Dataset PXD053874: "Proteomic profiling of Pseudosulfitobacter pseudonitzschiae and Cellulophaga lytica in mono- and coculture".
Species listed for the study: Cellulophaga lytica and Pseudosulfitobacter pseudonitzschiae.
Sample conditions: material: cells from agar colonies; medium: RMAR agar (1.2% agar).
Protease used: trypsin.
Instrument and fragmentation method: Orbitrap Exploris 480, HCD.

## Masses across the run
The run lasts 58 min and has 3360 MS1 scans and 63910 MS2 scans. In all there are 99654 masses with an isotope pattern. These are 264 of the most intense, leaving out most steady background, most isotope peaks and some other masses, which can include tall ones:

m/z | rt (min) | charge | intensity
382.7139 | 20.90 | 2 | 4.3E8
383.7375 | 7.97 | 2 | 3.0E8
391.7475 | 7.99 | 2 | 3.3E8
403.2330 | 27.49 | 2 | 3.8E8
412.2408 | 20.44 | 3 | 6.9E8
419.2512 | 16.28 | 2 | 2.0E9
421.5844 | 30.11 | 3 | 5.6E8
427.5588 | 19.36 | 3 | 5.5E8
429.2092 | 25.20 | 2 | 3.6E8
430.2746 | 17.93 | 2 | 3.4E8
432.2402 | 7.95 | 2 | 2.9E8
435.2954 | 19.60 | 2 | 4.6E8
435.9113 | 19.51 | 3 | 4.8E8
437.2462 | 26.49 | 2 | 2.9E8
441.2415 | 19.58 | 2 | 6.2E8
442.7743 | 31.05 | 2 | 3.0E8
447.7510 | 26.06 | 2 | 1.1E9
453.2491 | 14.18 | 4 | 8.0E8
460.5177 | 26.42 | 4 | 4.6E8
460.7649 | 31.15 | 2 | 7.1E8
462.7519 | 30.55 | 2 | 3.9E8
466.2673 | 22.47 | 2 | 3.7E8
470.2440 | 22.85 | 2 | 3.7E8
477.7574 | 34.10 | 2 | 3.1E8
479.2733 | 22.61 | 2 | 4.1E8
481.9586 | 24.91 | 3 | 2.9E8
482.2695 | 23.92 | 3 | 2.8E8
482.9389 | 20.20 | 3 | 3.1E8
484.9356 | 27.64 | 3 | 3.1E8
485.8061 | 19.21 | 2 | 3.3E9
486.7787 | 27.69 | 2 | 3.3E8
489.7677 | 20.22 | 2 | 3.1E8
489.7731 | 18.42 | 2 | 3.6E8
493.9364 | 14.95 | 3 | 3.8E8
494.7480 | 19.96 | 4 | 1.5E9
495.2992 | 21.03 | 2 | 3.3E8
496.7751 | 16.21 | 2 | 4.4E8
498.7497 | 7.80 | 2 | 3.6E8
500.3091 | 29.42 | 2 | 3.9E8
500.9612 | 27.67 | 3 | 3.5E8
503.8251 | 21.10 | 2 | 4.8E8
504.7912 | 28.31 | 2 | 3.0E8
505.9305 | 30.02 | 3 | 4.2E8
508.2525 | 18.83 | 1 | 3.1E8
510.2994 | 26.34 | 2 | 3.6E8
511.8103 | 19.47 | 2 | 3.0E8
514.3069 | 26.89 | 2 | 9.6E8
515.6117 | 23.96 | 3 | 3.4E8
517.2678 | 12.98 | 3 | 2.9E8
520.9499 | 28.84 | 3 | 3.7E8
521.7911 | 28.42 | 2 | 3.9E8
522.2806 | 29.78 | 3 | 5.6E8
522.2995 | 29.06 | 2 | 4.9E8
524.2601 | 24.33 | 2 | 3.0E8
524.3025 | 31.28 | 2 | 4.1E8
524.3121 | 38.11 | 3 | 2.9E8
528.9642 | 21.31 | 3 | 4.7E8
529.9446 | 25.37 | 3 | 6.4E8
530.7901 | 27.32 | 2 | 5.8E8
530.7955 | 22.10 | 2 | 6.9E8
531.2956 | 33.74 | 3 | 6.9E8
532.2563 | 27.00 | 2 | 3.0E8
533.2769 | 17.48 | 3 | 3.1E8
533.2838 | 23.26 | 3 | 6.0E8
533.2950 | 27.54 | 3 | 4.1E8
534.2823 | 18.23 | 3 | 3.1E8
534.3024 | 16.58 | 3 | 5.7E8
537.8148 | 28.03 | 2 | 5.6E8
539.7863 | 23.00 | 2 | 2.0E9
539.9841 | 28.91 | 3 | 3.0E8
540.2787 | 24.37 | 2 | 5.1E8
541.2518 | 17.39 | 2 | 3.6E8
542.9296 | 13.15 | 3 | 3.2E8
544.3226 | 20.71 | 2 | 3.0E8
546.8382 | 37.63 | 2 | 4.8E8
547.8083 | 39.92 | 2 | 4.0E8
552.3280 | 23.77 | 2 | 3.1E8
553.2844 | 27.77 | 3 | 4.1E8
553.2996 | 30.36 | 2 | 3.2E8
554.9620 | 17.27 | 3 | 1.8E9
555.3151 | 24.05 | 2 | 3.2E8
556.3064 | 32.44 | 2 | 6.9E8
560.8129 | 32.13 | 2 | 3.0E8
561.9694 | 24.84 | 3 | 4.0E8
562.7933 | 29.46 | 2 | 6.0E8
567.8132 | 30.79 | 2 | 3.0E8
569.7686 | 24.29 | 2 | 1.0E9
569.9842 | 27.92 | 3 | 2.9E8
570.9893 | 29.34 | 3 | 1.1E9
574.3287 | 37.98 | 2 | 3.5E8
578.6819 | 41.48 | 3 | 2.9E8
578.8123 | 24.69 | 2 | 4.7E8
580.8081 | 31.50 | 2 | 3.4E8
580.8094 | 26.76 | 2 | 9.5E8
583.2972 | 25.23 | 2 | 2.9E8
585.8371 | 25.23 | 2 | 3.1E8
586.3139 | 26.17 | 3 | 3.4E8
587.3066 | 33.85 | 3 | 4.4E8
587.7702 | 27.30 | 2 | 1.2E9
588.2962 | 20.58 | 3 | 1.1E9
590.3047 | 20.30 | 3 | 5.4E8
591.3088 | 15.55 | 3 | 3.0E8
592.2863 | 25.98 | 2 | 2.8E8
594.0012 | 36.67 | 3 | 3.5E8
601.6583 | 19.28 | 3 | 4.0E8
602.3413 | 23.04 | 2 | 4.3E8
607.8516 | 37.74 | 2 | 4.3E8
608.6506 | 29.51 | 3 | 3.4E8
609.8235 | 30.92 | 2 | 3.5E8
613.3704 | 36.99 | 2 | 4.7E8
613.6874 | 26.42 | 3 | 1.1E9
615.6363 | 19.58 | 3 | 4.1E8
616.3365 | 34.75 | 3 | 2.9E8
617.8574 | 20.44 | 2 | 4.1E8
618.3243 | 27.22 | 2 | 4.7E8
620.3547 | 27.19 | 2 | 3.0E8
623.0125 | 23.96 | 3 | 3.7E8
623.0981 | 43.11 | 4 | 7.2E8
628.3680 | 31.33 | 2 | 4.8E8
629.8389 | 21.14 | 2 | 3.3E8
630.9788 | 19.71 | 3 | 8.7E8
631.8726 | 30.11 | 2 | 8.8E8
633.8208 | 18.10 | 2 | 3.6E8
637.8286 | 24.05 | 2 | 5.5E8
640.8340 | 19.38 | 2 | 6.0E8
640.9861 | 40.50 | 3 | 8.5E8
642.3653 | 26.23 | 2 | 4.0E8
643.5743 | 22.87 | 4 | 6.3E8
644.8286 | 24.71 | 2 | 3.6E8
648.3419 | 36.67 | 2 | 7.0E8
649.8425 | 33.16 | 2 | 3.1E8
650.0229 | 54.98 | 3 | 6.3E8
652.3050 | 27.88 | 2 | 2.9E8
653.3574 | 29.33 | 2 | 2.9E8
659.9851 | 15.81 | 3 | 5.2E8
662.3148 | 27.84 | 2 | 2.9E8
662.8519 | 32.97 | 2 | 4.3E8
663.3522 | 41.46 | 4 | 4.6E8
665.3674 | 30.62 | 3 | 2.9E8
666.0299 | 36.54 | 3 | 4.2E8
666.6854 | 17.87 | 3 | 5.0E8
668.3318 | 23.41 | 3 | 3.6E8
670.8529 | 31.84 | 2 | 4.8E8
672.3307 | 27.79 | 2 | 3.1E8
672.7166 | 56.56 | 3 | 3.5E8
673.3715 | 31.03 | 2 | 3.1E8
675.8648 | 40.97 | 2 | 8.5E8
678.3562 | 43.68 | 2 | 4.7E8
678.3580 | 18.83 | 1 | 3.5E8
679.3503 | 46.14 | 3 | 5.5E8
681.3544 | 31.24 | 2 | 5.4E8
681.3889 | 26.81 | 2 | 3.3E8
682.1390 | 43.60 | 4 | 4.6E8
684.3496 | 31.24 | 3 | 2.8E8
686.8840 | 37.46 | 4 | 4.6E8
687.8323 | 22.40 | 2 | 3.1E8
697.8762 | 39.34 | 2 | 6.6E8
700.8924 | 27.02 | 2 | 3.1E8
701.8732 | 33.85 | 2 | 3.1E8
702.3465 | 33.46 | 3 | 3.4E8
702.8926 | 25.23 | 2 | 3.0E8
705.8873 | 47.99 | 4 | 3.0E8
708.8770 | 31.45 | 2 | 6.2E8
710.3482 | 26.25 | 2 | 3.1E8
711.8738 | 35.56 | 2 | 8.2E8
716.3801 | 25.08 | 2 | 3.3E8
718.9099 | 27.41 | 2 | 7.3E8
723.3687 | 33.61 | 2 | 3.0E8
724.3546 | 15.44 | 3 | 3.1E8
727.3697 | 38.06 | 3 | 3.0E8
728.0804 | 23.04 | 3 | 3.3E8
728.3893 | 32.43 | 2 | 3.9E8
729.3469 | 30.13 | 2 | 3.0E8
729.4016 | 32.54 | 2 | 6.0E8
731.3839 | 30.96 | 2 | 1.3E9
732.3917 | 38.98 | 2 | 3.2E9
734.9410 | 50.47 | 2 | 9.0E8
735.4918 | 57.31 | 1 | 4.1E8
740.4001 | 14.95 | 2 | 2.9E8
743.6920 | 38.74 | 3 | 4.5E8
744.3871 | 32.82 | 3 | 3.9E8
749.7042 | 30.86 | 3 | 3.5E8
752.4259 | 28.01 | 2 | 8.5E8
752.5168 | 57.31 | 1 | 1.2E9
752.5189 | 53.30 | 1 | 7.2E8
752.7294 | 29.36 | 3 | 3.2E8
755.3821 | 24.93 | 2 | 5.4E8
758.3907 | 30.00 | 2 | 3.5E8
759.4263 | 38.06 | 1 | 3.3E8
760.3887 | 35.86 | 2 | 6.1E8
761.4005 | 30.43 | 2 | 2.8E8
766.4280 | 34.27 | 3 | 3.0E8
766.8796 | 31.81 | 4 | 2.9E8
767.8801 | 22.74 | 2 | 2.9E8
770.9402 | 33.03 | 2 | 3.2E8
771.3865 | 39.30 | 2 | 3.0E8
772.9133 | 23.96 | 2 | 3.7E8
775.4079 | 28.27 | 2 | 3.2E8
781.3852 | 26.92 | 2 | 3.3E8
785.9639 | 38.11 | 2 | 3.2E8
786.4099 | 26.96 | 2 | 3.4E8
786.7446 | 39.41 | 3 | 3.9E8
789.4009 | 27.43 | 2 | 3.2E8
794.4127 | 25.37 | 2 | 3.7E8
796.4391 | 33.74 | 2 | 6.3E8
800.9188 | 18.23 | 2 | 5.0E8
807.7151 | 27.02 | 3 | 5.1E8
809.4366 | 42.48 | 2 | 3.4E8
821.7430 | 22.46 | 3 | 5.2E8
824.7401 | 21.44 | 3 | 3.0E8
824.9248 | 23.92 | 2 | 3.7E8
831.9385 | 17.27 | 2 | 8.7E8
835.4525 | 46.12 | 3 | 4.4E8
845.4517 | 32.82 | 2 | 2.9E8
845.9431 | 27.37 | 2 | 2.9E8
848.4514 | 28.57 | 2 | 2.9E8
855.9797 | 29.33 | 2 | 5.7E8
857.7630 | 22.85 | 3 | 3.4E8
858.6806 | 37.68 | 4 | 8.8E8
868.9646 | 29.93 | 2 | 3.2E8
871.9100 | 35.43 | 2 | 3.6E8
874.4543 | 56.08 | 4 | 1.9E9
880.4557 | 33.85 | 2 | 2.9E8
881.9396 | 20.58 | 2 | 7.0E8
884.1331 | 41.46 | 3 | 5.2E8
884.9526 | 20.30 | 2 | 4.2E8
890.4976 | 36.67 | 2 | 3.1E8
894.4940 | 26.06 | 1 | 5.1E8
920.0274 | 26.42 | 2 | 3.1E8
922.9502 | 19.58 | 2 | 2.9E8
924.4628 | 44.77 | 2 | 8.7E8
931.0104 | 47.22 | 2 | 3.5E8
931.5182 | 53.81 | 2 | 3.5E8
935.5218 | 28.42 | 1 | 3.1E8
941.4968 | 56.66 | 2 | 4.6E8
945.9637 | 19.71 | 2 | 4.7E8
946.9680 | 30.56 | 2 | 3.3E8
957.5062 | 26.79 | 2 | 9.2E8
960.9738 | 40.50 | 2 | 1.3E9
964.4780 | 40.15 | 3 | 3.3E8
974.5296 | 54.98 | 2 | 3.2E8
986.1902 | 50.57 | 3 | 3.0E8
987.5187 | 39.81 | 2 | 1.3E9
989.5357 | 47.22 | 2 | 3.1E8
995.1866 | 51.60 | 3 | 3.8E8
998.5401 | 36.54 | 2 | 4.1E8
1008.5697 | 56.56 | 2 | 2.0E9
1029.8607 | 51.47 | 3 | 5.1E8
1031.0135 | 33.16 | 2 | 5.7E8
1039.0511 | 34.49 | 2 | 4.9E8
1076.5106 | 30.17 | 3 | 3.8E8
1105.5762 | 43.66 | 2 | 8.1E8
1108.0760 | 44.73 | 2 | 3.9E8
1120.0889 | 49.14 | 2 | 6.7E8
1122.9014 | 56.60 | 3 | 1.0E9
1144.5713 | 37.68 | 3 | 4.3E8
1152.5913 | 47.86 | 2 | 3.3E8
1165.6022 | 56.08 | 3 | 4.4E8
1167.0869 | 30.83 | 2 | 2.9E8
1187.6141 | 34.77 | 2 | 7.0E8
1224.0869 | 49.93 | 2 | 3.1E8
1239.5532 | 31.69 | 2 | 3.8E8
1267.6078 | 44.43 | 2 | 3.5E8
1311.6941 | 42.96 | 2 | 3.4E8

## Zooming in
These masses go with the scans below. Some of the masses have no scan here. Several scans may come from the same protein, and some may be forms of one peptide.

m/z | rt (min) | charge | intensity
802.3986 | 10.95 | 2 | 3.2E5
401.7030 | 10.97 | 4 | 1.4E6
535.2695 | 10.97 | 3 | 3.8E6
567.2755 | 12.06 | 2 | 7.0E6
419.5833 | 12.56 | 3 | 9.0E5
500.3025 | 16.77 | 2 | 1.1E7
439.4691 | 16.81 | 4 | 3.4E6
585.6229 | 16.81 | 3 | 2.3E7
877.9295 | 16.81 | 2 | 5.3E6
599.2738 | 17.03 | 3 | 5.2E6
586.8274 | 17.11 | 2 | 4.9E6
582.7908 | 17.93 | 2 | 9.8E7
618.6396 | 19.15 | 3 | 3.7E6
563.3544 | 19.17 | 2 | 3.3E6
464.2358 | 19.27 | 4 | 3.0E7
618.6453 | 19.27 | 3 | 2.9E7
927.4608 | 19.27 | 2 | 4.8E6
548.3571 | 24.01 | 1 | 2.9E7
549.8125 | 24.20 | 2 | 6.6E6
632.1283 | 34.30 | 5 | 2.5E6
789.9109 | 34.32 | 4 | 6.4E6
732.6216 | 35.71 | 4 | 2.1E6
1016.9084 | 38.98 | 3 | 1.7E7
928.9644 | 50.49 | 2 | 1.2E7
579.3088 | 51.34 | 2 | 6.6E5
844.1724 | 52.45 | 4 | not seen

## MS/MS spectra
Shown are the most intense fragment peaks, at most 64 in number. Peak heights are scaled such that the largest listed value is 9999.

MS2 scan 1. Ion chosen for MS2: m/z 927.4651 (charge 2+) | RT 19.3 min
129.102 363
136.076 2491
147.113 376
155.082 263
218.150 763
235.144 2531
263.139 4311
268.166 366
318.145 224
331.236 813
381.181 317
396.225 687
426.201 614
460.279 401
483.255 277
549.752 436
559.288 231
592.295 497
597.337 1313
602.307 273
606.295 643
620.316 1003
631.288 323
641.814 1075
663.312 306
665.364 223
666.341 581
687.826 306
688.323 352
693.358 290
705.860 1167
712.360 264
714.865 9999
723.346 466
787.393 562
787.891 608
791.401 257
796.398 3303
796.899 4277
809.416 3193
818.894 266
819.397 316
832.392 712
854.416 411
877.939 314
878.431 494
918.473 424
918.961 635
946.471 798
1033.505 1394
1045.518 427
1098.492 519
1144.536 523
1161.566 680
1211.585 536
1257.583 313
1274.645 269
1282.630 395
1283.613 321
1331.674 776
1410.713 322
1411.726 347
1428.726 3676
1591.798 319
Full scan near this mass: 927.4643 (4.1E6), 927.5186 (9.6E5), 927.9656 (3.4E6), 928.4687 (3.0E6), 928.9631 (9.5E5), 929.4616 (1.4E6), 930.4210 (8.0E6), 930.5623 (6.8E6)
Peak annotations: y1 at 147.113; y2 at 218.150; y3 at 331.236; y4 at 460.279; y5 at 597.337; y6 at 712.360; y7 at 809.416; y8 at 946.471; y9 at 1033.505; y10 at 1161.566; y11 at 1274.645; y12 at 1331.674; y12^2 at 666.341; y13 at 1428.726; y13^2 at 714.865; y14 at 1591.798; y14^2 at 796.398; y15^2 at 877.939; b2 at 263.139; b3 at 426.201; b6 at 693.358; b9 at 1045.518; b11 at 1257.583; b14^2 at 818.894; b15^2 at 854.416; y1-H2O at 129.102; y7-H2O at 791.401; y10-NH3 at 1144.536; y13-H2O at 1410.713; y13-H2O^2 at 705.860; y14-H2O^2 at 787.393; y14-NH3^2 at 787.891; a2 at 235.144; a6 at 665.364; p-NH3^2 at 918.961; internal PG at 155.082; internal PGL at 268.166; internal YPG at 318.145; internal PGLQ at 396.225; internal PGLQS at 483.255; internal PGLQSH at 620.316; internal PDHELA at 663.312; immonium Y at 136.076; y14^2 M+1 at 796.899; b14^2 M+1 at 819.397; y13-H2O M+1 at 1411.726
Interpretation: VYYPGLQSHPDHELAK
Confidence: confident, 99%

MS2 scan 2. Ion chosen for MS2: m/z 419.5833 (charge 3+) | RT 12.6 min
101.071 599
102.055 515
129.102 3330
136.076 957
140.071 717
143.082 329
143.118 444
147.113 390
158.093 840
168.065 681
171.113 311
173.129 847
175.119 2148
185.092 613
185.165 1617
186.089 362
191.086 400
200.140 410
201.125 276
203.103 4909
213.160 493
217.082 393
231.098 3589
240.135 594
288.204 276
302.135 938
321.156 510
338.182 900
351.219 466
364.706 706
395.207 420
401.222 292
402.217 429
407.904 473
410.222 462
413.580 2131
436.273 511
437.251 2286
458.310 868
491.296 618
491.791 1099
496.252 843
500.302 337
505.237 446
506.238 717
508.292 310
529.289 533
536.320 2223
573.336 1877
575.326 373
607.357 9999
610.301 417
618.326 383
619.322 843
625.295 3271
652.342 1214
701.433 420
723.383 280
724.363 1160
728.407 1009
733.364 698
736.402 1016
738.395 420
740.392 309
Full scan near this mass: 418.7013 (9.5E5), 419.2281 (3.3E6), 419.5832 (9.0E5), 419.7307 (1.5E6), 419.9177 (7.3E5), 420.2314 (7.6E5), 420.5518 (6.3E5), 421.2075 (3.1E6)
Peak annotations: y1 at 175.119; y2 at 288.204; y4 at 458.310; y5 at 573.336; y6 at 701.433; y6^2 at 351.219; y8^2 at 436.273; y9^2 at 500.302; y1-NH3 at 158.093; y9-H2O^2 at 491.296; y9-NH3^2 at 491.791; b2-H2O at 240.135; b3-NH3^2 at 185.092; a1 at 102.055; p-H2O^3 at 413.580; immonium Q at 101.071
Interpretation: EKQGIKDGLIR
Confidence: confident, 99%

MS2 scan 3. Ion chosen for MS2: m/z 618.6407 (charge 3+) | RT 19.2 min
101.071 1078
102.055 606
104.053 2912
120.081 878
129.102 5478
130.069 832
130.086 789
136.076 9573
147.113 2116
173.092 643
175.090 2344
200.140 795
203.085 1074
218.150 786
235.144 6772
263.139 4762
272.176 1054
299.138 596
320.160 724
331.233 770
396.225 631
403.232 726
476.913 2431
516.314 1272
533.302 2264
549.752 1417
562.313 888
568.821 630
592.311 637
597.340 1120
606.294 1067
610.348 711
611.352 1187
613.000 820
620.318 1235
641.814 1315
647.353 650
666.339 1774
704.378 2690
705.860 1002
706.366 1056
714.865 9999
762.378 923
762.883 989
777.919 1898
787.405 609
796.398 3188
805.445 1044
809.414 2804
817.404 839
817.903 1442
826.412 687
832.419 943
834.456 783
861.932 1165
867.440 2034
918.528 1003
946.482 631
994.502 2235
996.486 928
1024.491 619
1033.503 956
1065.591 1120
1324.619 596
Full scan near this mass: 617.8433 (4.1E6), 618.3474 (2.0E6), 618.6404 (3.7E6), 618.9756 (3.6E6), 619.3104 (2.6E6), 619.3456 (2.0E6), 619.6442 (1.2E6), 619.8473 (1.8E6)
The same neutral mass as scan 1, at another charge and at about the same time. Recurring here: scan 1's y3, y5, y7, y8, y9, y12^2, y13^2 and y14^2.
Peak annotations: y1 at 147.113; y2 at 218.150; y3 at 331.233; y5 at 597.340; y7 at 809.414; y8 at 946.482; y9 at 1033.503; y12^2 at 666.339; y13^2 at 714.865; y13^3 at 476.913; y14^2 at 796.398; b2 at 263.139; y1-H2O at 129.102; y1-NH3 at 130.086; y2-H2O at 200.140; y13-H2O^2 at 705.860; a2 at 235.144; internal PGLQ at 396.225; internal PGLQSH at 620.318; immonium Q at 101.071; immonium E at 102.055; immonium Y at 136.076; y13-H2O^2 M+1 at 706.366
Interpretation: VYYPGLQSHPDHELAK
Confidence: fairly confident, 90%

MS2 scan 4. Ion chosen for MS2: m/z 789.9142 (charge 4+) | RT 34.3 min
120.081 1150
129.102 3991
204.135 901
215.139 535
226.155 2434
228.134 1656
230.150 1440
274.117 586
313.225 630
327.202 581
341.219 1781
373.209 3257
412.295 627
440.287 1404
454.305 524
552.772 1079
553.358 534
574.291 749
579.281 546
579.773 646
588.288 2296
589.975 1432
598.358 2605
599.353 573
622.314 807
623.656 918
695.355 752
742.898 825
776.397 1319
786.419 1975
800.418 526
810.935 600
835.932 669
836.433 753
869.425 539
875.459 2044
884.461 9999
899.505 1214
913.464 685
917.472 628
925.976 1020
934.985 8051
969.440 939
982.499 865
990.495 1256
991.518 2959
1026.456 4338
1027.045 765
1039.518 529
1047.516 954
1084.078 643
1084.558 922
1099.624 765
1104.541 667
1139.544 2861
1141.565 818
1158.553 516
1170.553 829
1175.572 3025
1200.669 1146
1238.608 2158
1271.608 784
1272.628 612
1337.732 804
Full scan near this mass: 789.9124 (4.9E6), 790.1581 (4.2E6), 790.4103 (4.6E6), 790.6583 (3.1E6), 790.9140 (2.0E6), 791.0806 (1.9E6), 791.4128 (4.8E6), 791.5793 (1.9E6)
Peak annotations: y3 at 373.209; y5 at 598.358; y7 at 786.419; y8 at 899.505; y10 at 1099.624; y11 at 1200.669; y12 at 1337.732; y13^2 at 742.898; y14^2 at 800.418; y15^2 at 835.932; y16^2 at 884.461; y16^3 at 589.975; y17^2 at 934.985; y17^3 at 623.656; y18^2 at 991.518; y19^2 at 1027.045; y20^2 at 1084.078; b2 at 230.150; b7 at 776.397; b8 at 875.459; b9 at 990.495; b10 at 1104.541; b10^2 at 552.772; b11 at 1175.572; b11^2 at 588.288; b13^2 at 695.355; y17-H2O^2 at 925.976; b11-NH3 at 1158.553; b11-H2O^2 at 579.281; b11-NH3^2 at 579.773; internal IT at 215.139; internal PK at 226.155; immonium F at 120.081; y15^2 M+1 at 836.433
Interpretation: TKIGDFNVDNAITPADFHTTVLGMPKPKE
Confidence: fairly confident, 90%

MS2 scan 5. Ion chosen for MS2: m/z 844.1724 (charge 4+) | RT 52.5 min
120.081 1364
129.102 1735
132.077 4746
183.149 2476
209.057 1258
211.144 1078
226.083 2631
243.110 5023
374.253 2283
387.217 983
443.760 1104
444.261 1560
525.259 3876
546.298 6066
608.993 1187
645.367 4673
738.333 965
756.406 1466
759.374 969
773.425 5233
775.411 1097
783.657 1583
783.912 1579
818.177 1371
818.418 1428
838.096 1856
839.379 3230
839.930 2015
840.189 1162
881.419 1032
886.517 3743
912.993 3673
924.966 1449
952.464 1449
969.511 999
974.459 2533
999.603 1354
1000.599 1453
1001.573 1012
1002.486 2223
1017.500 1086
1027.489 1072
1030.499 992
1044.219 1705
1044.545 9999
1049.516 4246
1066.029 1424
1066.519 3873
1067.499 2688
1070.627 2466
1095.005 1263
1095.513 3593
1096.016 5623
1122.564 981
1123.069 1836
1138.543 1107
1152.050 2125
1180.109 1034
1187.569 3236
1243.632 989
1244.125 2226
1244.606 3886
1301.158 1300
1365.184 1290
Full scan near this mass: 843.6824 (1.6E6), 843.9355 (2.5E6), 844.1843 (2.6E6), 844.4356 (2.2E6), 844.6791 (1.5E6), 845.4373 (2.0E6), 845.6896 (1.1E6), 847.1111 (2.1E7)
Peak annotations: none
Interpretation: no peptide assigned

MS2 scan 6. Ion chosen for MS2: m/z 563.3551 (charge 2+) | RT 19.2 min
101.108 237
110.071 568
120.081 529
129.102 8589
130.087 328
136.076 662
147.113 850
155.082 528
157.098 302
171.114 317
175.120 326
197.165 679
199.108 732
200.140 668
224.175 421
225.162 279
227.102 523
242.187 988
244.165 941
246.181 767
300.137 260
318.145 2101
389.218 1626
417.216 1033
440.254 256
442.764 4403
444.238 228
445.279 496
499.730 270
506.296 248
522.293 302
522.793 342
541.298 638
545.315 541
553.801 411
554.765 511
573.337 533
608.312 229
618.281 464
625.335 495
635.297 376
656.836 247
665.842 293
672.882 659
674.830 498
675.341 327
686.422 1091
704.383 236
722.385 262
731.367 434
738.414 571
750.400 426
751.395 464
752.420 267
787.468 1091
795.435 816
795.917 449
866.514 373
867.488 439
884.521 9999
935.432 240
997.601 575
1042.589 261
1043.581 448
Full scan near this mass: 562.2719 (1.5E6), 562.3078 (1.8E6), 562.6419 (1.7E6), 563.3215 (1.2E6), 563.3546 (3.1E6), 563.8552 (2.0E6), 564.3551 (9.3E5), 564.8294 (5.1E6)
Peak annotations: y1 at 147.113; y4 at 445.279; y5 at 573.337; y6 at 686.422; y7 at 787.468; y8 at 884.521; y8^2 at 442.764; y9 at 997.601; b2 at 242.187; b8 at 866.514; y1-H2O at 129.102; y1-NH3 at 130.087; y8-NH3 at 867.488; b2-H2O at 224.175; b2-NH3 at 225.162; a1 at 101.108; internal PTLQ at 440.254; internal PTLQGQ at 625.335
Interpretation: KIPTLQGQIK
Confidence: confident, 99%

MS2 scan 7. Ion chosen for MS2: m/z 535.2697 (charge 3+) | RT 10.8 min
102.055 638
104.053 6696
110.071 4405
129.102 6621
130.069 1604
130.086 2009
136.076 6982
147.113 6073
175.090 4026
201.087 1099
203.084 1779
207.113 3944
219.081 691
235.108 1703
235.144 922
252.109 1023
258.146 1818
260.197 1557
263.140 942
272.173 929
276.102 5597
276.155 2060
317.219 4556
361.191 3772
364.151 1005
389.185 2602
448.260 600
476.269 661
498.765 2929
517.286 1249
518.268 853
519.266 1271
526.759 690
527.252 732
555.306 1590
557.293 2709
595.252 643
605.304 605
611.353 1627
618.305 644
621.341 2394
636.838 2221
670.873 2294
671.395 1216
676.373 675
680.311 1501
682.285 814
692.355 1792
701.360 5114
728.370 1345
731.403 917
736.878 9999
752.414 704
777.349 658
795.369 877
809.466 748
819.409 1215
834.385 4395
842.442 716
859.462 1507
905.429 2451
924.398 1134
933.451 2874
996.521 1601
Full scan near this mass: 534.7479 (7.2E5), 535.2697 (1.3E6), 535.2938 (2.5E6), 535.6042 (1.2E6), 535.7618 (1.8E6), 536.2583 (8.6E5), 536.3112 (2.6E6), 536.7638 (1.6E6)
Peak annotations: y1 at 147.113; y2 at 276.155; y6 at 731.403; y7 at 859.462; y8 at 996.521; y8^2 at 498.765; y9^2 at 555.306; y10^2 at 636.838; y11^2 at 701.360; y12^2 at 736.878; b2 at 203.084; y1-H2O at 129.102; y1-NH3 at 130.086; y2-H2O at 258.146; y2-NH3^2 at 130.069; y7-NH3 at 842.442; y11-H2O^2 at 692.355; y12-NH3^2 at 728.370; a2 at 175.090; internal AE at 201.087; internal AEY at 364.151; immonium E at 102.055; immonium M at 104.053; immonium H at 110.071; immonium Y at 136.076
Interpretation: MAEYLHQNKNVEK
Confidence: confident, 99%

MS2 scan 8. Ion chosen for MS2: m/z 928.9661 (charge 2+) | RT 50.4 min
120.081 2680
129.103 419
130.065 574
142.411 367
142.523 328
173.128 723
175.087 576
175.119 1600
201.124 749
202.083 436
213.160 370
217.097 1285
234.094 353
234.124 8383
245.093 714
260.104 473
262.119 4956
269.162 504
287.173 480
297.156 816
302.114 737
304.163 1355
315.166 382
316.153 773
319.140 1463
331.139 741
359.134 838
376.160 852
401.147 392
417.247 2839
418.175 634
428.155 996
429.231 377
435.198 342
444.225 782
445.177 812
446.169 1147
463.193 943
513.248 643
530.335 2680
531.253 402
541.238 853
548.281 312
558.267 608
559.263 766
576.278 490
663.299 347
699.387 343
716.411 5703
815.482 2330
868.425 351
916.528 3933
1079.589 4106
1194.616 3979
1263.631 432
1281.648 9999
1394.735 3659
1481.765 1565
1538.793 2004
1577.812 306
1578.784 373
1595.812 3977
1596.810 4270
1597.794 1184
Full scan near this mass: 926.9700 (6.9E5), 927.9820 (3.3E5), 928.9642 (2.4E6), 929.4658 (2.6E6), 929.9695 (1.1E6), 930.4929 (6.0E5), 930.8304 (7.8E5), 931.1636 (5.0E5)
Peak annotations: y1 at 175.119; y2 at 304.163; y3 at 417.247; y4 at 530.335; y5 at 716.411; y6 at 815.482; y7 at 916.528; y8 at 1079.589; y9 at 1194.616; y10 at 1281.648; y11 at 1394.735; y12 at 1481.765; y13 at 1538.793; y14 at 1595.812; b2 at 262.119; b3 at 319.140; b4 at 376.160; b5 at 463.193; b6 at 576.278; y5-NH3 at 699.387; y10-H2O at 1263.631; y14-H2O at 1577.812; y14-NH3 at 1578.784; b2-NH3 at 245.093; b3-NH3 at 302.114; b4-NH3 at 359.134; b5-H2O at 445.177; b5-NH3 at 446.169; b6-H2O at 558.267; a2 at 234.124; a5 at 435.198; a6 at 548.281; internal SL-CO at 173.128; internal SL at 201.124; internal GGS at 202.083; internal GGSL at 315.166; internal LSD at 316.153; immonium F at 120.081; y14 M+1 at 1596.810
Interpretation: NFGGSLSDYTVWLLER
Confidence: confident, 99%

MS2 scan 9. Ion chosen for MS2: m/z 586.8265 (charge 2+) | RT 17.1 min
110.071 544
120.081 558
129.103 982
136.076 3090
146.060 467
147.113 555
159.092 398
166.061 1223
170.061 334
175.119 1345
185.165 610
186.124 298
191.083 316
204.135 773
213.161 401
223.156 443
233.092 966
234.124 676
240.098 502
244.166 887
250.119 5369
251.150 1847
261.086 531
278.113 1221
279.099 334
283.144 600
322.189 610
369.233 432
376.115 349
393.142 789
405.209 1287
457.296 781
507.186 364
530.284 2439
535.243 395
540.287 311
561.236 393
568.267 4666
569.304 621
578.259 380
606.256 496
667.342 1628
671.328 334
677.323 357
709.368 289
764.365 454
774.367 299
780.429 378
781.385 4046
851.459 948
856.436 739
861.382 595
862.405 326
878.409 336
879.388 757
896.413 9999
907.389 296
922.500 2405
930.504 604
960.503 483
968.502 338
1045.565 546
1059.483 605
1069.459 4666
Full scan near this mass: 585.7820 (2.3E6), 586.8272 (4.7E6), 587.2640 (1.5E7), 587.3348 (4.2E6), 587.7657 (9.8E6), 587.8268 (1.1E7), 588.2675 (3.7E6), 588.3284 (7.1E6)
Peak annotations: y1 at 147.113; y2 at 204.135; y7 at 780.429; y8 at 851.459; y9 at 922.500; y10^2 at 530.284; b2 at 251.150; b3 at 322.189; b7 at 709.368; b8 at 856.436; y1-H2O at 129.103; y2-H2O at 186.124; a2 at 223.156; immonium H at 110.071; immonium F at 120.081
Interpretation: IHAATTNFIGK
Confidence: confident, 99%
Probably mixed in: NYDNVYTER, charge 2, m/z 587.26; its peaks: y1 at 175.119; b2 at 278.113; b3 at 393.142; y3 at 405.209; b4 at 507.186; b5 at 606.256; y5 at 667.342; y6 at 781.385; y7 at 896.413; y8 at 1059.483

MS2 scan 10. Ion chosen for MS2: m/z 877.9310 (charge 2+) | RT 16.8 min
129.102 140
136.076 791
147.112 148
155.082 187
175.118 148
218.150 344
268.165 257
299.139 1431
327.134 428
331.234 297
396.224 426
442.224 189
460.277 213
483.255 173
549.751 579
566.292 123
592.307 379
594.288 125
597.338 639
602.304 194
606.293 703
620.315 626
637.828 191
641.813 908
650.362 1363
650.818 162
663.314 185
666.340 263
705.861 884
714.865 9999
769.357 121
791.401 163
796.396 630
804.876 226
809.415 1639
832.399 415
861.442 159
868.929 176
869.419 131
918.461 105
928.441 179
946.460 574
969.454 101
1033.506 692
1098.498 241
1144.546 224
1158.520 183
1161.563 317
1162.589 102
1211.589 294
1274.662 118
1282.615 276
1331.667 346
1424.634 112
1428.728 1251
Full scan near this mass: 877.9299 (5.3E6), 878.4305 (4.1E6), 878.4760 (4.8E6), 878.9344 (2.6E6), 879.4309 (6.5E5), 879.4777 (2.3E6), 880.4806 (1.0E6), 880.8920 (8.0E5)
Against scan 3, this peptide measures about 99.05 Da lighter. Recurring here: scan 3's y2, y3, y5, y7, y9, y12^2, y13^2 and y14^2.
Peak annotations: y1 at 147.112; y2 at 218.150; y3 at 331.234; y4 at 460.277; y5 at 597.338; y7 at 809.415; y9 at 1033.506; y10 at 1161.563; y11^2 at 637.828; y12 at 1331.667; y12^2 at 666.340; y13 at 1428.728; y13^2 at 714.865; y14^2 at 796.396; b2 at 327.134; b5 at 594.288; b10 at 1158.520; b12 at 1424.634; b13^2 at 769.357; b14^2 at 804.876; y1-H2O at 129.102; y7-H2O at 791.401; y10-NH3 at 1144.546; y13-H2O^2 at 705.861; a2 at 299.139; p-H2O^2 at 868.929; p-NH3^2 at 869.419; internal PG at 155.082; internal PGL at 268.165; internal PGLQ at 396.224; internal PGLQS at 483.255; internal PGLQSH at 620.315; internal PDHELA at 663.314; immonium Y at 136.076
Interpretation: YYPGLQSHPDHELAK
Confidence: confident, 99%

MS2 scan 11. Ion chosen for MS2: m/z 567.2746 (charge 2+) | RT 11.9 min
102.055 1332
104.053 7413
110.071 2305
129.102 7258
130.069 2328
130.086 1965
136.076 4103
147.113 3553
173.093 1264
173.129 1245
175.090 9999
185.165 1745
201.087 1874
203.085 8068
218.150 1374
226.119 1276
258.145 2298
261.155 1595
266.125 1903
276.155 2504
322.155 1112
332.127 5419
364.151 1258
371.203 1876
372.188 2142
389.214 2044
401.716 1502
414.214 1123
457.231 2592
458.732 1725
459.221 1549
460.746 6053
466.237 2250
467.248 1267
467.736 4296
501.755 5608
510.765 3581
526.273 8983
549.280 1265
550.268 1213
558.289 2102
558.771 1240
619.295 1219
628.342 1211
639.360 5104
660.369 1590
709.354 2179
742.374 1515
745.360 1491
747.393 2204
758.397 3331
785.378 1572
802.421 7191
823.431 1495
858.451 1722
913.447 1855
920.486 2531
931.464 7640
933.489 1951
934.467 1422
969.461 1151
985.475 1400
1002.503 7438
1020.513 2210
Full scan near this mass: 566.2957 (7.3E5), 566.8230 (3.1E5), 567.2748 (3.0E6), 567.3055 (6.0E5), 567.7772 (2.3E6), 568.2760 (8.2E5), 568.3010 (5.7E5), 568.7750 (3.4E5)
Compared with scan 7, this peptide measures about 470.25 Da lighter. The peaks in common include scan 7's b2 and y1. Moved by the same mass, divided by the ion's charge: that scan's y6 to 261.155 (y2 here), y7 to 389.214 (y3 here), y8 to 526.273 (y4 here), y10^2 to 401.716 (y6^2 here), y11^2 to 466.237 (y7^2 here).
Peak annotations: y1 at 147.113; y2 at 261.155; y3 at 389.214; y4 at 526.273; y5 at 639.360; y6 at 802.421; y6^2 at 401.716; y7 at 931.464; y7^2 at 466.237; y8 at 1002.503; y8^2 at 501.755; b2 at 203.085; b3 at 332.127; y1-H2O at 129.102; y1-NH3 at 130.086; y3-H2O at 371.203; y3-NH3 at 372.188; y7-H2O at 913.447; y7-H2O^2 at 457.231; y8-NH3 at 985.475; a2 at 175.090; internal AE-CO at 173.093; internal AE at 201.087; internal HQ at 266.125; internal AEY at 364.151; internal YLH at 414.214; immonium E at 102.055; immonium M at 104.053; immonium H at 110.071; immonium Y at 136.076
Interpretation: MAEYLHQNK
Confidence: confident, 99%
Probably mixed in: ISSVKLDDEK, charge 2, m/z 567.31; its peaks: y2 at 276.155; y5 at 619.295; y6 at 747.393; b8 at 858.451; y8 at 933.489

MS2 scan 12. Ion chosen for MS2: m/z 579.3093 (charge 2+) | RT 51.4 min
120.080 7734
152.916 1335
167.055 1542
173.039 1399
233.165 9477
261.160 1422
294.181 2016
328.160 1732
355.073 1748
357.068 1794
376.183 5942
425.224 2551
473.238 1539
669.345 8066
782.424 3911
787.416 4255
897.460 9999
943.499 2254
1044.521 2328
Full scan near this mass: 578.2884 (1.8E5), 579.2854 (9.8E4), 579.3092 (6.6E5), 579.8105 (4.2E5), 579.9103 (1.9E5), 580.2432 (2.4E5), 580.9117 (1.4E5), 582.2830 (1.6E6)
Peak annotations: y2 at 294.181; y3 at 425.224; y5 at 669.345; y6 at 782.424; y7 at 897.460; y8 at 1044.521; b2 at 261.160; b3 at 376.183; a2 at 233.165; internal FDLP at 473.238; immonium F at 120.080
Interpretation: LFDLPFMFK
Confidence: confident, 99%

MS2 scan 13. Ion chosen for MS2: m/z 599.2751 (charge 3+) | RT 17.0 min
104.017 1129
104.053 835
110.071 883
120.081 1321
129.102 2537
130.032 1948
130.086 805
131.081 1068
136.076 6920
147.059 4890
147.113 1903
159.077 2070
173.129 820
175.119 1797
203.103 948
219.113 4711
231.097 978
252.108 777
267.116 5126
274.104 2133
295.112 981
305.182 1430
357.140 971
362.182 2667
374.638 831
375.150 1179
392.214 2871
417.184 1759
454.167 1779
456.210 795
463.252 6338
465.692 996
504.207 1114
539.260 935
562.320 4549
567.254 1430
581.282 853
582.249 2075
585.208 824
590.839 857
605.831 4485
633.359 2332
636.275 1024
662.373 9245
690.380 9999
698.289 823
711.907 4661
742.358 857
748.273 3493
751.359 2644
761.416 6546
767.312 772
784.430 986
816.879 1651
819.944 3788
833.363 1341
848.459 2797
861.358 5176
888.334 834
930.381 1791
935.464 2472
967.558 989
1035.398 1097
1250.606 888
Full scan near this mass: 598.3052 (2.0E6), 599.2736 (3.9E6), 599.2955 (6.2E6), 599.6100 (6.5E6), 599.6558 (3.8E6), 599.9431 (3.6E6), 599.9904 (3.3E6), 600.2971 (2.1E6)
Peak annotations: y1 at 147.113; y3 at 305.182; y4 at 392.214; y5 at 463.252; y6 at 562.320; y7 at 633.359; y8 at 690.380; y9 at 761.416; y10 at 935.464; y13 at 1250.606; y16^2 at 751.359; y17^2 at 816.879; b2 at 295.112; b7 at 748.273; b7^2 at 374.638; b8 at 861.358; b9 at 1035.398; y1-H2O at 129.102; y1-NH3 at 130.086; y16-H2O^2 at 742.358; a2 at 267.116; a8 at 833.363; internal AS-CO at 131.081; internal AS at 159.077; internal GGH at 252.108; immonium M at 104.053; immonium H at 110.071; immonium Y at 136.076
Interpretation: YMGGHSDIC[+71.0371]AGAVASSAK
Confidence: fairly confident, 90%

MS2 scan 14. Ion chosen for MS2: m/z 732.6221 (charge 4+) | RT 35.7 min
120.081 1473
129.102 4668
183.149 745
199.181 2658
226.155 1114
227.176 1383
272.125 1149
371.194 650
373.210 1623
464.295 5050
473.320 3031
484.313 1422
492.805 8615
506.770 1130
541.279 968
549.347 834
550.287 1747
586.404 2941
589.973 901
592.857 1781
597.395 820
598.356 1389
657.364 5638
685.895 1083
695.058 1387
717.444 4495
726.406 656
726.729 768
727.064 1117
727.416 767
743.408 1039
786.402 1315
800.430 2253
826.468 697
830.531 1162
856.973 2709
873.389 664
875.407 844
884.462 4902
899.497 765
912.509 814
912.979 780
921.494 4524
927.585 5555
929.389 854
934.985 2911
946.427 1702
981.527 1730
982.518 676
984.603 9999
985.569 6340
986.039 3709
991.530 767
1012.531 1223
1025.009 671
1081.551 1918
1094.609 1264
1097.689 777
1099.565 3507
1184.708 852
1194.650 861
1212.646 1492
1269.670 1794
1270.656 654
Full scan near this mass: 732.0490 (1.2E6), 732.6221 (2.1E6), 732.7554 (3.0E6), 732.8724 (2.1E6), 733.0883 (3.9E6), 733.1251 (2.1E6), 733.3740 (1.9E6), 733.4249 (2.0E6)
Compared with scan 4, this peptide measures about 229.17 Da lighter. The peaks in common include that scan's y3, y5, y8, y16^2, y16^3, y17^2 and y18^2.
Peak annotations: y3 at 373.210; y5 at 598.356; y8 at 899.497; y16^2 at 884.462; y16^3 at 589.973; y17^2 at 934.985; y18^2 at 991.530; b9 at 946.427; y18-H2O^2 at 982.518; b9-NH3 at 929.389; immonium F at 120.081
Interpretation: IGDFNVDNAITPADFHTTVLGMPKPKE
Confidence: tentative, 60%
Probably mixed in: LLKELNDADSIGPIMLGLRK, charge 3, m/z 732.76; its peaks: b2 at 227.176; y4 at 473.320; b4 at 484.313; y5 at 586.404; b5 at 597.395; y6 at 717.444; b7 at 826.468; y7 at 830.531; y8 at 927.585; y9 at 984.603; b9 at 1012.531; y10 at 1097.689; b10 at 1099.565; b11 at 1212.646; b12 at 1269.670

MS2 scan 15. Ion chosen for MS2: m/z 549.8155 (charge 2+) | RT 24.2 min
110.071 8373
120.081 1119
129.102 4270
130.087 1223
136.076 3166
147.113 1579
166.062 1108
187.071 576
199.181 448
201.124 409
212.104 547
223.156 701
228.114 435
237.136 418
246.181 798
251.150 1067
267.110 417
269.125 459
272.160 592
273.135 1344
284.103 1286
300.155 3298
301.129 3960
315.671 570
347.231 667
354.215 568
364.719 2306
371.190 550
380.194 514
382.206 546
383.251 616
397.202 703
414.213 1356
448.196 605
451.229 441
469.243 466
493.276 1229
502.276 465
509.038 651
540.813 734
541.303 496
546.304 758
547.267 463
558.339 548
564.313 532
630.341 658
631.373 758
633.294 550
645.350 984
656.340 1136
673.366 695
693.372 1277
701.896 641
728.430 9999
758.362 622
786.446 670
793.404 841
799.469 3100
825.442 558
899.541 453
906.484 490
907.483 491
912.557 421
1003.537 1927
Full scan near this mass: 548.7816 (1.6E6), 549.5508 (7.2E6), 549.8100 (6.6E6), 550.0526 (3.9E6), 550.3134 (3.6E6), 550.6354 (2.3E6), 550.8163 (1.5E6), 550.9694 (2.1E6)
Peak annotations: y6 at 558.339; y7 at 673.366; y8 at 786.446; y9 at 899.541; b5 at 541.303; b9 at 825.442; y7-NH3 at 656.340; b10-NH3 at 907.483; p-H2O^2 at 540.813
Interpretation: QAILDAGGVVR
Confidence: tentative, 50%

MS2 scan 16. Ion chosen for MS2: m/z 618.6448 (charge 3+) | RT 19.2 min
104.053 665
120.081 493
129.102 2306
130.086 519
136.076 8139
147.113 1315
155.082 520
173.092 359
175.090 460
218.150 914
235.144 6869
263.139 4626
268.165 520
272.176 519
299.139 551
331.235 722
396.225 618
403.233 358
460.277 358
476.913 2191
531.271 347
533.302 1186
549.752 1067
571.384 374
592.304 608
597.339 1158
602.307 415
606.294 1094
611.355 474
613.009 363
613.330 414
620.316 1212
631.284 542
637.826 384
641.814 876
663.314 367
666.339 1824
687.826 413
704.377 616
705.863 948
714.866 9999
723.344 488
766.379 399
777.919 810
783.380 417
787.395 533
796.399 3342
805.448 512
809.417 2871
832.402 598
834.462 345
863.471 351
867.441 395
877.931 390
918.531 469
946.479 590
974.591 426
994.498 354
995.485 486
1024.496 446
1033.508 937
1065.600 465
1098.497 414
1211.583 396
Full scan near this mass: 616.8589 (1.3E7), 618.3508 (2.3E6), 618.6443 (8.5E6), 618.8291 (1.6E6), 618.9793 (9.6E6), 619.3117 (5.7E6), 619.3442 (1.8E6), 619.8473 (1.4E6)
Same neutral mass as scan 1, in a different charge state and at about the same time. Shared peaks include scan 1's y5, y7, y8, y9, y12^2, y13^2, y14^2 and y15^2.
Peak annotations: y1 at 147.113; y2 at 218.150; y3 at 331.235; y4 at 460.277; y5 at 597.339; y7 at 809.417; y8 at 946.479; y9 at 1033.508; y11^2 at 637.826; y12^2 at 666.339; y13^2 at 714.866; y13^3 at 476.913; y14^2 at 796.399; y14^3 at 531.271; y15^2 at 877.931; b2 at 263.139; y1-H2O at 129.102; y1-NH3 at 130.086; y13-H2O^2 at 705.863; y14-H2O^2 at 787.395; a2 at 235.144; internal PG at 155.082; internal PGL at 268.165; internal PGLQ at 396.225; internal PGLQSH at 620.316; internal PDHELA at 663.314; immonium Y at 136.076
Interpretation: VYYPGLQSHPDHELAK
Confidence: confident, 99%

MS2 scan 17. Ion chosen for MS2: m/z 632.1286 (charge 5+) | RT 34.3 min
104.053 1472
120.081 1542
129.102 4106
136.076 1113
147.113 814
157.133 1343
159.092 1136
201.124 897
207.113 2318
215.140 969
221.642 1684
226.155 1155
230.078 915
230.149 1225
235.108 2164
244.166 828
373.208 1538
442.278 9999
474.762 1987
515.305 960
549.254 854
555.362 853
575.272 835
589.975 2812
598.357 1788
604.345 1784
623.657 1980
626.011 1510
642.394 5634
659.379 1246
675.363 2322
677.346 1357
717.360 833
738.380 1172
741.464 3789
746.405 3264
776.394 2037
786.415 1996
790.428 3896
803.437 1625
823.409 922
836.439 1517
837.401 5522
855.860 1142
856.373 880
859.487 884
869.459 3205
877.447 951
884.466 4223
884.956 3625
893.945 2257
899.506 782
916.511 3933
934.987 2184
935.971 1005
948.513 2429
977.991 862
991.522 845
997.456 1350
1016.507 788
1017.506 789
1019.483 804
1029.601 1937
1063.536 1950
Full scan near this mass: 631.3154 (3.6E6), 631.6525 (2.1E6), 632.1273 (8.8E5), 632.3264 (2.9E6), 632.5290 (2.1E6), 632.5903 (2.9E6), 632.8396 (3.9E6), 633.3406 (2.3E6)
The same neutral mass as scan 4, at another charge and at about the same time. The peaks in common include scan 4's y5, y7, y8, y16^2, y16^3, y17^2, y17^3 and y18^2.
Peak annotations: y3 at 373.208; y5 at 598.357; y7 at 786.415; y8 at 899.506; y16^2 at 884.466; y16^3 at 589.975; y17^2 at 934.987; y17^3 at 623.657; y18^2 at 991.522; b2 at 230.149; b7 at 776.394; immonium M at 104.053; immonium F at 120.081
Interpretation: TKIGDFNVDNAITPADFHTTVLGMPKPKE
Confidence: fairly confident, 90%
Probably mixed in: IKFGSAWPGENKDNEIVSIPGLR, charge 4, m/z 632.59; its peaks: y4 at 442.278; y5 at 555.362; b6 at 604.345; y6 at 642.394; y7 at 741.464; b7 at 790.428

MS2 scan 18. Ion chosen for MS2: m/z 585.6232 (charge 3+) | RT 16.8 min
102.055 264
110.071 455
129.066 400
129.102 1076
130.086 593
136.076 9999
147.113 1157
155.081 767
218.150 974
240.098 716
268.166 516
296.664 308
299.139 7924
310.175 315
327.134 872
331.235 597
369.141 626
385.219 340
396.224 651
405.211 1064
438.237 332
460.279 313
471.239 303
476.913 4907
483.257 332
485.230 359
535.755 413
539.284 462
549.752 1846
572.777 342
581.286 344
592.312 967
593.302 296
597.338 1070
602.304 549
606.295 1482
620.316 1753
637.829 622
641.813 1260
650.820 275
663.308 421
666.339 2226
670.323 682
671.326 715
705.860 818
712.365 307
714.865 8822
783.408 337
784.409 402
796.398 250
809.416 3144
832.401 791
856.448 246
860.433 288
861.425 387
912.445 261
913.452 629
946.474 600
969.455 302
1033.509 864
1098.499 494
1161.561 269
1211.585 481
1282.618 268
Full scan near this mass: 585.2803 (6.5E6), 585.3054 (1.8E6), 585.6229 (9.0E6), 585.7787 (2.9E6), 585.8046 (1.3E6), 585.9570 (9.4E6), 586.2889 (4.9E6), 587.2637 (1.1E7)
The same neutral mass as scan 10, in a different charge state and at about the same time. The peaks in common include scan 10's y5, y7, y9, y10, y11^2, y12^2, y13^2 and y14^2.
Peak annotations: y1 at 147.113; y2 at 218.150; y3 at 331.235; y4 at 460.279; y5 at 597.338; y6 at 712.365; y7 at 809.416; y7^2 at 405.211; y8 at 946.474; y9 at 1033.509; y10 at 1161.561; y10^2 at 581.286; y11^2 at 637.829; y12^2 at 666.339; y13^2 at 714.865; y13^3 at 476.913; y14^2 at 796.398; b2 at 327.134; y1-H2O at 129.102; y1-NH3 at 130.086; y10-NH3^2 at 572.777; y13-H2O^2 at 705.860; a2 at 299.139; internal PG at 155.081; internal PGL at 268.166; internal PGLQ at 396.224; internal PGLQS at 483.257; internal PGLQSH at 620.316; internal PDHELA at 663.308; immonium E at 102.055; immonium H at 110.071; immonium Y at 136.076
Interpretation: YYPGLQSHPDHELAK
Confidence: confident, 99%

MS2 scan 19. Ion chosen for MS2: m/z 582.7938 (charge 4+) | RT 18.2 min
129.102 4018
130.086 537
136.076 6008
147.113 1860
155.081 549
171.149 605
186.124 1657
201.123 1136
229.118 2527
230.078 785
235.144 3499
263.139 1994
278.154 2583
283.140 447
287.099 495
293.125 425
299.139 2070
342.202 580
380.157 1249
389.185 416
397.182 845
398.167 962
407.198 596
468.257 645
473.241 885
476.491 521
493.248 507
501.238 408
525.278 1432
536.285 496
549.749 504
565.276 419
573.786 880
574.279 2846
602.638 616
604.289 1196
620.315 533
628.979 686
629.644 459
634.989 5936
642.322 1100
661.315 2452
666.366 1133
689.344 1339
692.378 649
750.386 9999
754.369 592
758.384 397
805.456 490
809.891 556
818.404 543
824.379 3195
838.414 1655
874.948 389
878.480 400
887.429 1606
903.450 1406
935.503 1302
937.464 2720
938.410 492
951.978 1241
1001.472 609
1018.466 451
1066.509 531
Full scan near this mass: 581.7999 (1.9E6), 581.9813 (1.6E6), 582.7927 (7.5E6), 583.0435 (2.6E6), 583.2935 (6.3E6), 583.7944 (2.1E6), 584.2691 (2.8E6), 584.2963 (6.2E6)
Against scan 1, the neutral mass is about 474.23 Da heavier. Recurring here: that scan's b2 and y1. Moved by the same mass, divided by the ion's charge: that scan's y2 to 692.378 (y6 here), y3 to 805.456 (y7 here), y12^2 to 903.450 (y16^2 here), y13^2 to 951.978 (y17^2 here).
Peak annotations: y1 at 147.113; y2 at 278.154; y4 at 493.248; y6 at 692.378; y7 at 805.456; y9^2 at 536.285; y11^2 at 642.322; y13^2 at 754.369; y14^2 at 818.404; y15^2 at 874.948; y16^2 at 903.450; y16^3 at 602.638; y17^2 at 951.978; y17^3 at 634.989; y17^4 at 476.491; y18^3 at 689.344; b2 at 263.139; y1-H2O at 129.102; y1-NH3 at 130.086; y3-NH3 at 389.185; b14-H2O^2 at 809.891; a2 at 235.144; internal PGLQSH at 620.315; immonium Y at 136.076
Interpretation: VYYPGLQSHPDHELAKSQMK
Confidence: confident, 99%
Probably mixed in: DNGKPFVEMK, charge 2, m/z 582.79; its peaks: b2 at 230.078; b3 at 287.099; y3 at 407.198; y6 at 750.386; b7 at 758.384; y7 at 878.480; b8 at 887.429; y8 at 935.503; b9 at 1018.466

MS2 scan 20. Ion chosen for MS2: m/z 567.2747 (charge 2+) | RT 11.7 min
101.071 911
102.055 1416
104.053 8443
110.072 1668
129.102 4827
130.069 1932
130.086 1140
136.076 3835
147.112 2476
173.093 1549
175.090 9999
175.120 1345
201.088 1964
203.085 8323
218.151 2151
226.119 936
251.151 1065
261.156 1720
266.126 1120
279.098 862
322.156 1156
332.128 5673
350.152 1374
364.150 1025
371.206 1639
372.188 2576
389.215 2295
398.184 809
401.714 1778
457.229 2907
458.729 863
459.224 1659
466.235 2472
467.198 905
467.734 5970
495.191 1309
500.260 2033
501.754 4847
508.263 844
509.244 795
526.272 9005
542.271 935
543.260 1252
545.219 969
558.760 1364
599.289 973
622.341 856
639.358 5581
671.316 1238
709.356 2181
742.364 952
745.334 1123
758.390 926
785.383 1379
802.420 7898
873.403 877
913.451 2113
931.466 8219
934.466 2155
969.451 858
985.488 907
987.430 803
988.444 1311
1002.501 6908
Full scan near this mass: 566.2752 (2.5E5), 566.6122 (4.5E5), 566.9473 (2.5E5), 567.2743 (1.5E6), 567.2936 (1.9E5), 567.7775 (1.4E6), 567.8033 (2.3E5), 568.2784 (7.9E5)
The same precursor as scan 11 and at about the same time. The peaks in common include scan 11's y4, y5, y6, y6^2, y7, y7^2, y8 and y8^2.
Peak annotations: y1 at 147.112; y2 at 261.156; y3 at 389.215; y4 at 526.272; y5 at 639.358; y6 at 802.420; y6^2 at 401.714; y7 at 931.466; y7^2 at 466.235; y8 at 1002.501; y8^2 at 501.754; b2 at 203.085; b3 at 332.128; b4 at 495.191; b6 at 745.334; b8 at 987.430; y1-H2O at 129.102; y1-NH3 at 130.086; y3-H2O at 371.206; y3-NH3 at 372.188; y4-H2O at 508.263; y4-NH3 at 509.244; y7-H2O at 913.451; y7-H2O^2 at 457.229; a2 at 175.090; a4 at 467.198; p-NH3^2 at 558.760; internal AE-CO at 173.093; internal AE at 201.088; internal LH at 251.151; internal HQ at 266.126; internal AEY at 364.150; internal YLHQ at 542.271; internal EYLH at 543.260; immonium Q at 101.071; immonium E at 102.055; immonium M at 104.053; immonium H at 110.072; immonium Y at 136.076
Interpretation: MAEYLHQNK
Confidence: confident, 99%

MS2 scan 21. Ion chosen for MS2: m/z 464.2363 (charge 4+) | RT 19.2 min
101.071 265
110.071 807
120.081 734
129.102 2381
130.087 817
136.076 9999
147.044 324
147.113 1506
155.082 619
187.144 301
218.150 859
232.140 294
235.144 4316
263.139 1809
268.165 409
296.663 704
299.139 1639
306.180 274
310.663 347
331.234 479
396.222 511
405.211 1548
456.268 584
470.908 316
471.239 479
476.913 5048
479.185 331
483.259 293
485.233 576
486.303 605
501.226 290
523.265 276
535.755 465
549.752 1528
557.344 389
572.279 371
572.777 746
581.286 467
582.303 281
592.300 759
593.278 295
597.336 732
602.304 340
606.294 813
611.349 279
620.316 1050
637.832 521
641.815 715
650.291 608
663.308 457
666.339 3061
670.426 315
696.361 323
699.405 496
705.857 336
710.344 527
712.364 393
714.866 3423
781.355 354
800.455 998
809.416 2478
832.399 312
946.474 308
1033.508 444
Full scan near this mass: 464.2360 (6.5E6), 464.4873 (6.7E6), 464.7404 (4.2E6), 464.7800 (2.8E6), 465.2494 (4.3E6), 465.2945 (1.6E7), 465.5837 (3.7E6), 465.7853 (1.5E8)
Same neutral mass as scan 1, in a different charge state and at about the same time. The peaks in common include scan 1's y3, y5, y6, y7, y8, y9, y12^2 and y13^2.
Peak annotations: y1 at 147.113; y2 at 218.150; y3 at 331.234; y5 at 597.336; y6 at 712.364; y7 at 809.416; y7^2 at 405.211; y8 at 946.474; y9 at 1033.508; y10^2 at 581.286; y11^2 at 637.832; y12^2 at 666.339; y13^2 at 714.866; y13^3 at 476.913; b2 at 263.139; y1-H2O at 129.102; y1-NH3 at 130.087; y10-H2O^2 at 572.279; y10-NH3^2 at 572.777; y13-H2O^2 at 705.857; a2 at 235.144; internal PG at 155.082; internal PGL at 268.165; internal PGLQ at 396.222; internal PDHE at 479.185; internal PGLQS at 483.259; internal PGLQSH at 620.316; internal PDHELA at 663.308; immonium Q at 101.071; immonium H at 110.071; immonium Y at 136.076
Interpretation: VYYPGLQSHPDHELAK
Confidence: confident, 99%

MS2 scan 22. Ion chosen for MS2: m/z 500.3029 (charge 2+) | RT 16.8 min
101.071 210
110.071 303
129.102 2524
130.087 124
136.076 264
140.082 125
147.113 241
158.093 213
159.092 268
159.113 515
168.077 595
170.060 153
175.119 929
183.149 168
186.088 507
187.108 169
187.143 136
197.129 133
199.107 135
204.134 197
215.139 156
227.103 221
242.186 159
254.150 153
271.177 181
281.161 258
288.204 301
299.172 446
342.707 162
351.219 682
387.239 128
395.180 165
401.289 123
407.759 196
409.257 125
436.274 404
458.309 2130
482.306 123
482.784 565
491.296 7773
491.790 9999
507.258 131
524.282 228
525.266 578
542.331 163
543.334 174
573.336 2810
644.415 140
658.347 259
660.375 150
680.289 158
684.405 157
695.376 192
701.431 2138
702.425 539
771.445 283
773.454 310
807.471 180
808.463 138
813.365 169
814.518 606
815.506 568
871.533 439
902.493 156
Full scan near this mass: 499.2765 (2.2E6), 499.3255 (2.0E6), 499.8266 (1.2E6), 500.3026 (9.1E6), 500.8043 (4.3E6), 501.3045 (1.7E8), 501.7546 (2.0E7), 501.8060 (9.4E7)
Against scan 2, the neutral mass is about 257.14 Da lighter. Recurring here: scan 2's y1, y2, y4, y5, y6, y6^2 and y8^2.
Peak annotations: y1 at 175.119; y2 at 288.204; y3 at 401.289; y4 at 458.309; y5 at 573.336; y6 at 701.431; y6^2 at 351.219; y7 at 814.518; y7^2 at 407.759; y8 at 871.533; y8^2 at 436.274; b2 at 186.088; b3 at 299.172; y6-NH3 at 684.405; y6-NH3^2 at 342.707; b2-H2O at 168.077; b3-H2O at 281.161; b4-H2O at 409.257; b5-H2O at 524.282; b5-NH3 at 525.266; b7-NH3 at 695.376; b8-H2O at 807.471; b8-NH3 at 808.463; a1 at 101.071; a2 at 158.093; a3 at 271.177; p-H2O^2 at 491.296; p-NH3^2 at 491.790; internal IK at 242.186
Interpretation: QGIKDGLIR
Confidence: confident, 99%

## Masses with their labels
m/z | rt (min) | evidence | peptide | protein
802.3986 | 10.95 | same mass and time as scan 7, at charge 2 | MAEYLHQNKNVEK | Cys/Met metabolism pyridoxal-phosphate-dependent protein (F0RE07)
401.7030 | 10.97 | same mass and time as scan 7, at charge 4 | MAEYLHQNKNVEK | Cys/Met metabolism pyridoxal-phosphate-dependent protein (F0RE07)
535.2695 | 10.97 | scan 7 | MAEYLHQNKNVEK | Cys/Met metabolism pyridoxal-phosphate-dependent protein (F0RE07)
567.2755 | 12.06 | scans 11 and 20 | MAEYLHQNK | Cys/Met metabolism pyridoxal-phosphate-dependent protein (F0RE07)
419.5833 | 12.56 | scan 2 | EKQGIKDGLIR | Cys/Met metabolism pyridoxal-phosphate-dependent protein (F0RE07)
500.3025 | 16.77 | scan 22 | QGIKDGLIR | Cys/Met metabolism pyridoxal-phosphate-dependent protein (F0RE07)
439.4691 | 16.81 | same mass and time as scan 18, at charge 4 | YYPGLQSHPDHELAK | Cys/Met metabolism pyridoxal-phosphate-dependent protein (F0RE07)
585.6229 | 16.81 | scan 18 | YYPGLQSHPDHELAK | Cys/Met metabolism pyridoxal-phosphate-dependent protein (F0RE07)
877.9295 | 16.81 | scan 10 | YYPGLQSHPDHELAK | Cys/Met metabolism pyridoxal-phosphate-dependent protein (F0RE07)
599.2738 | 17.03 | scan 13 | YMGGHSDIC[+71.0371]AGAVASSAK | Cys/Met metabolism pyridoxal-phosphate-dependent protein (F0RE07)
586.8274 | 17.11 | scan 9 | IHAATTNFIGK | truB
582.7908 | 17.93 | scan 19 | VYYPGLQSHPDHELAKSQMK | Cys/Met metabolism pyridoxal-phosphate-dependent protein (F0RE07)
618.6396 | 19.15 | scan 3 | VYYPGLQSHPDHELAK | Cys/Met metabolism pyridoxal-phosphate-dependent protein (F0RE07)
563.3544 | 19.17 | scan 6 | KIPTLQGQIK | truB
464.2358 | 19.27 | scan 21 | VYYPGLQSHPDHELAK | Cys/Met metabolism pyridoxal-phosphate-dependent protein (F0RE07)
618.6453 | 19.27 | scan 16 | VYYPGLQSHPDHELAK | Cys/Met metabolism pyridoxal-phosphate-dependent protein (F0RE07)
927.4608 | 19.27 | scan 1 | VYYPGLQSHPDHELAK | Cys/Met metabolism pyridoxal-phosphate-dependent protein (F0RE07)
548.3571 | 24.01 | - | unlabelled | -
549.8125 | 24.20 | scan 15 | QAILDAGGVVR (uncertain) | DctP family TRAP transporter solute-binding subunit (A0A9Q2RTJ6), if the peptide is right
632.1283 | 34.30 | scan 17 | TKIGDFNVDNAITPADFHTTVLGMPKPKE | truB
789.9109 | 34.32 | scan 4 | TKIGDFNVDNAITPADFHTTVLGMPKPKE | truB
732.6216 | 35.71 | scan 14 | IGDFNVDNAITPADFHTTVLGMPKPKE (uncertain) | truB, if the peptide is right
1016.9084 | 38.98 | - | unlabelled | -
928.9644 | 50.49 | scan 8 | NFGGSLSDYTVWLLER | Cys/Met metabolism pyridoxal-phosphate-dependent protein (F0RE07)
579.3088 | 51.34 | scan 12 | LFDLPFMFK | DctP family TRAP transporter solute-binding subunit (A0A9Q2RTJ6)
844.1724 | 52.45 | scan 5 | unlabelled | -

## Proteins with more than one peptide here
- Scans 1, 2, 3, 7, 8, 10, 11, 13, 16, 18, 19, 20, 21 and 22: 9 peptides of Cys/Met metabolism pyridoxal-phosphate-dependent protein (Celly_3145, F0RE07). These scans cover residues 200-217, 228-243, 262-294 and 350-360 of its 383 residues.
- Scans 4, 6, 9 and 17: 3 peptides of tRNA pseudouridine synthase B (truB, F0RDI4). These scans cover residues 69-78, 113-123 and 208-236 of its 236 residues. Scan 14 may belong here too.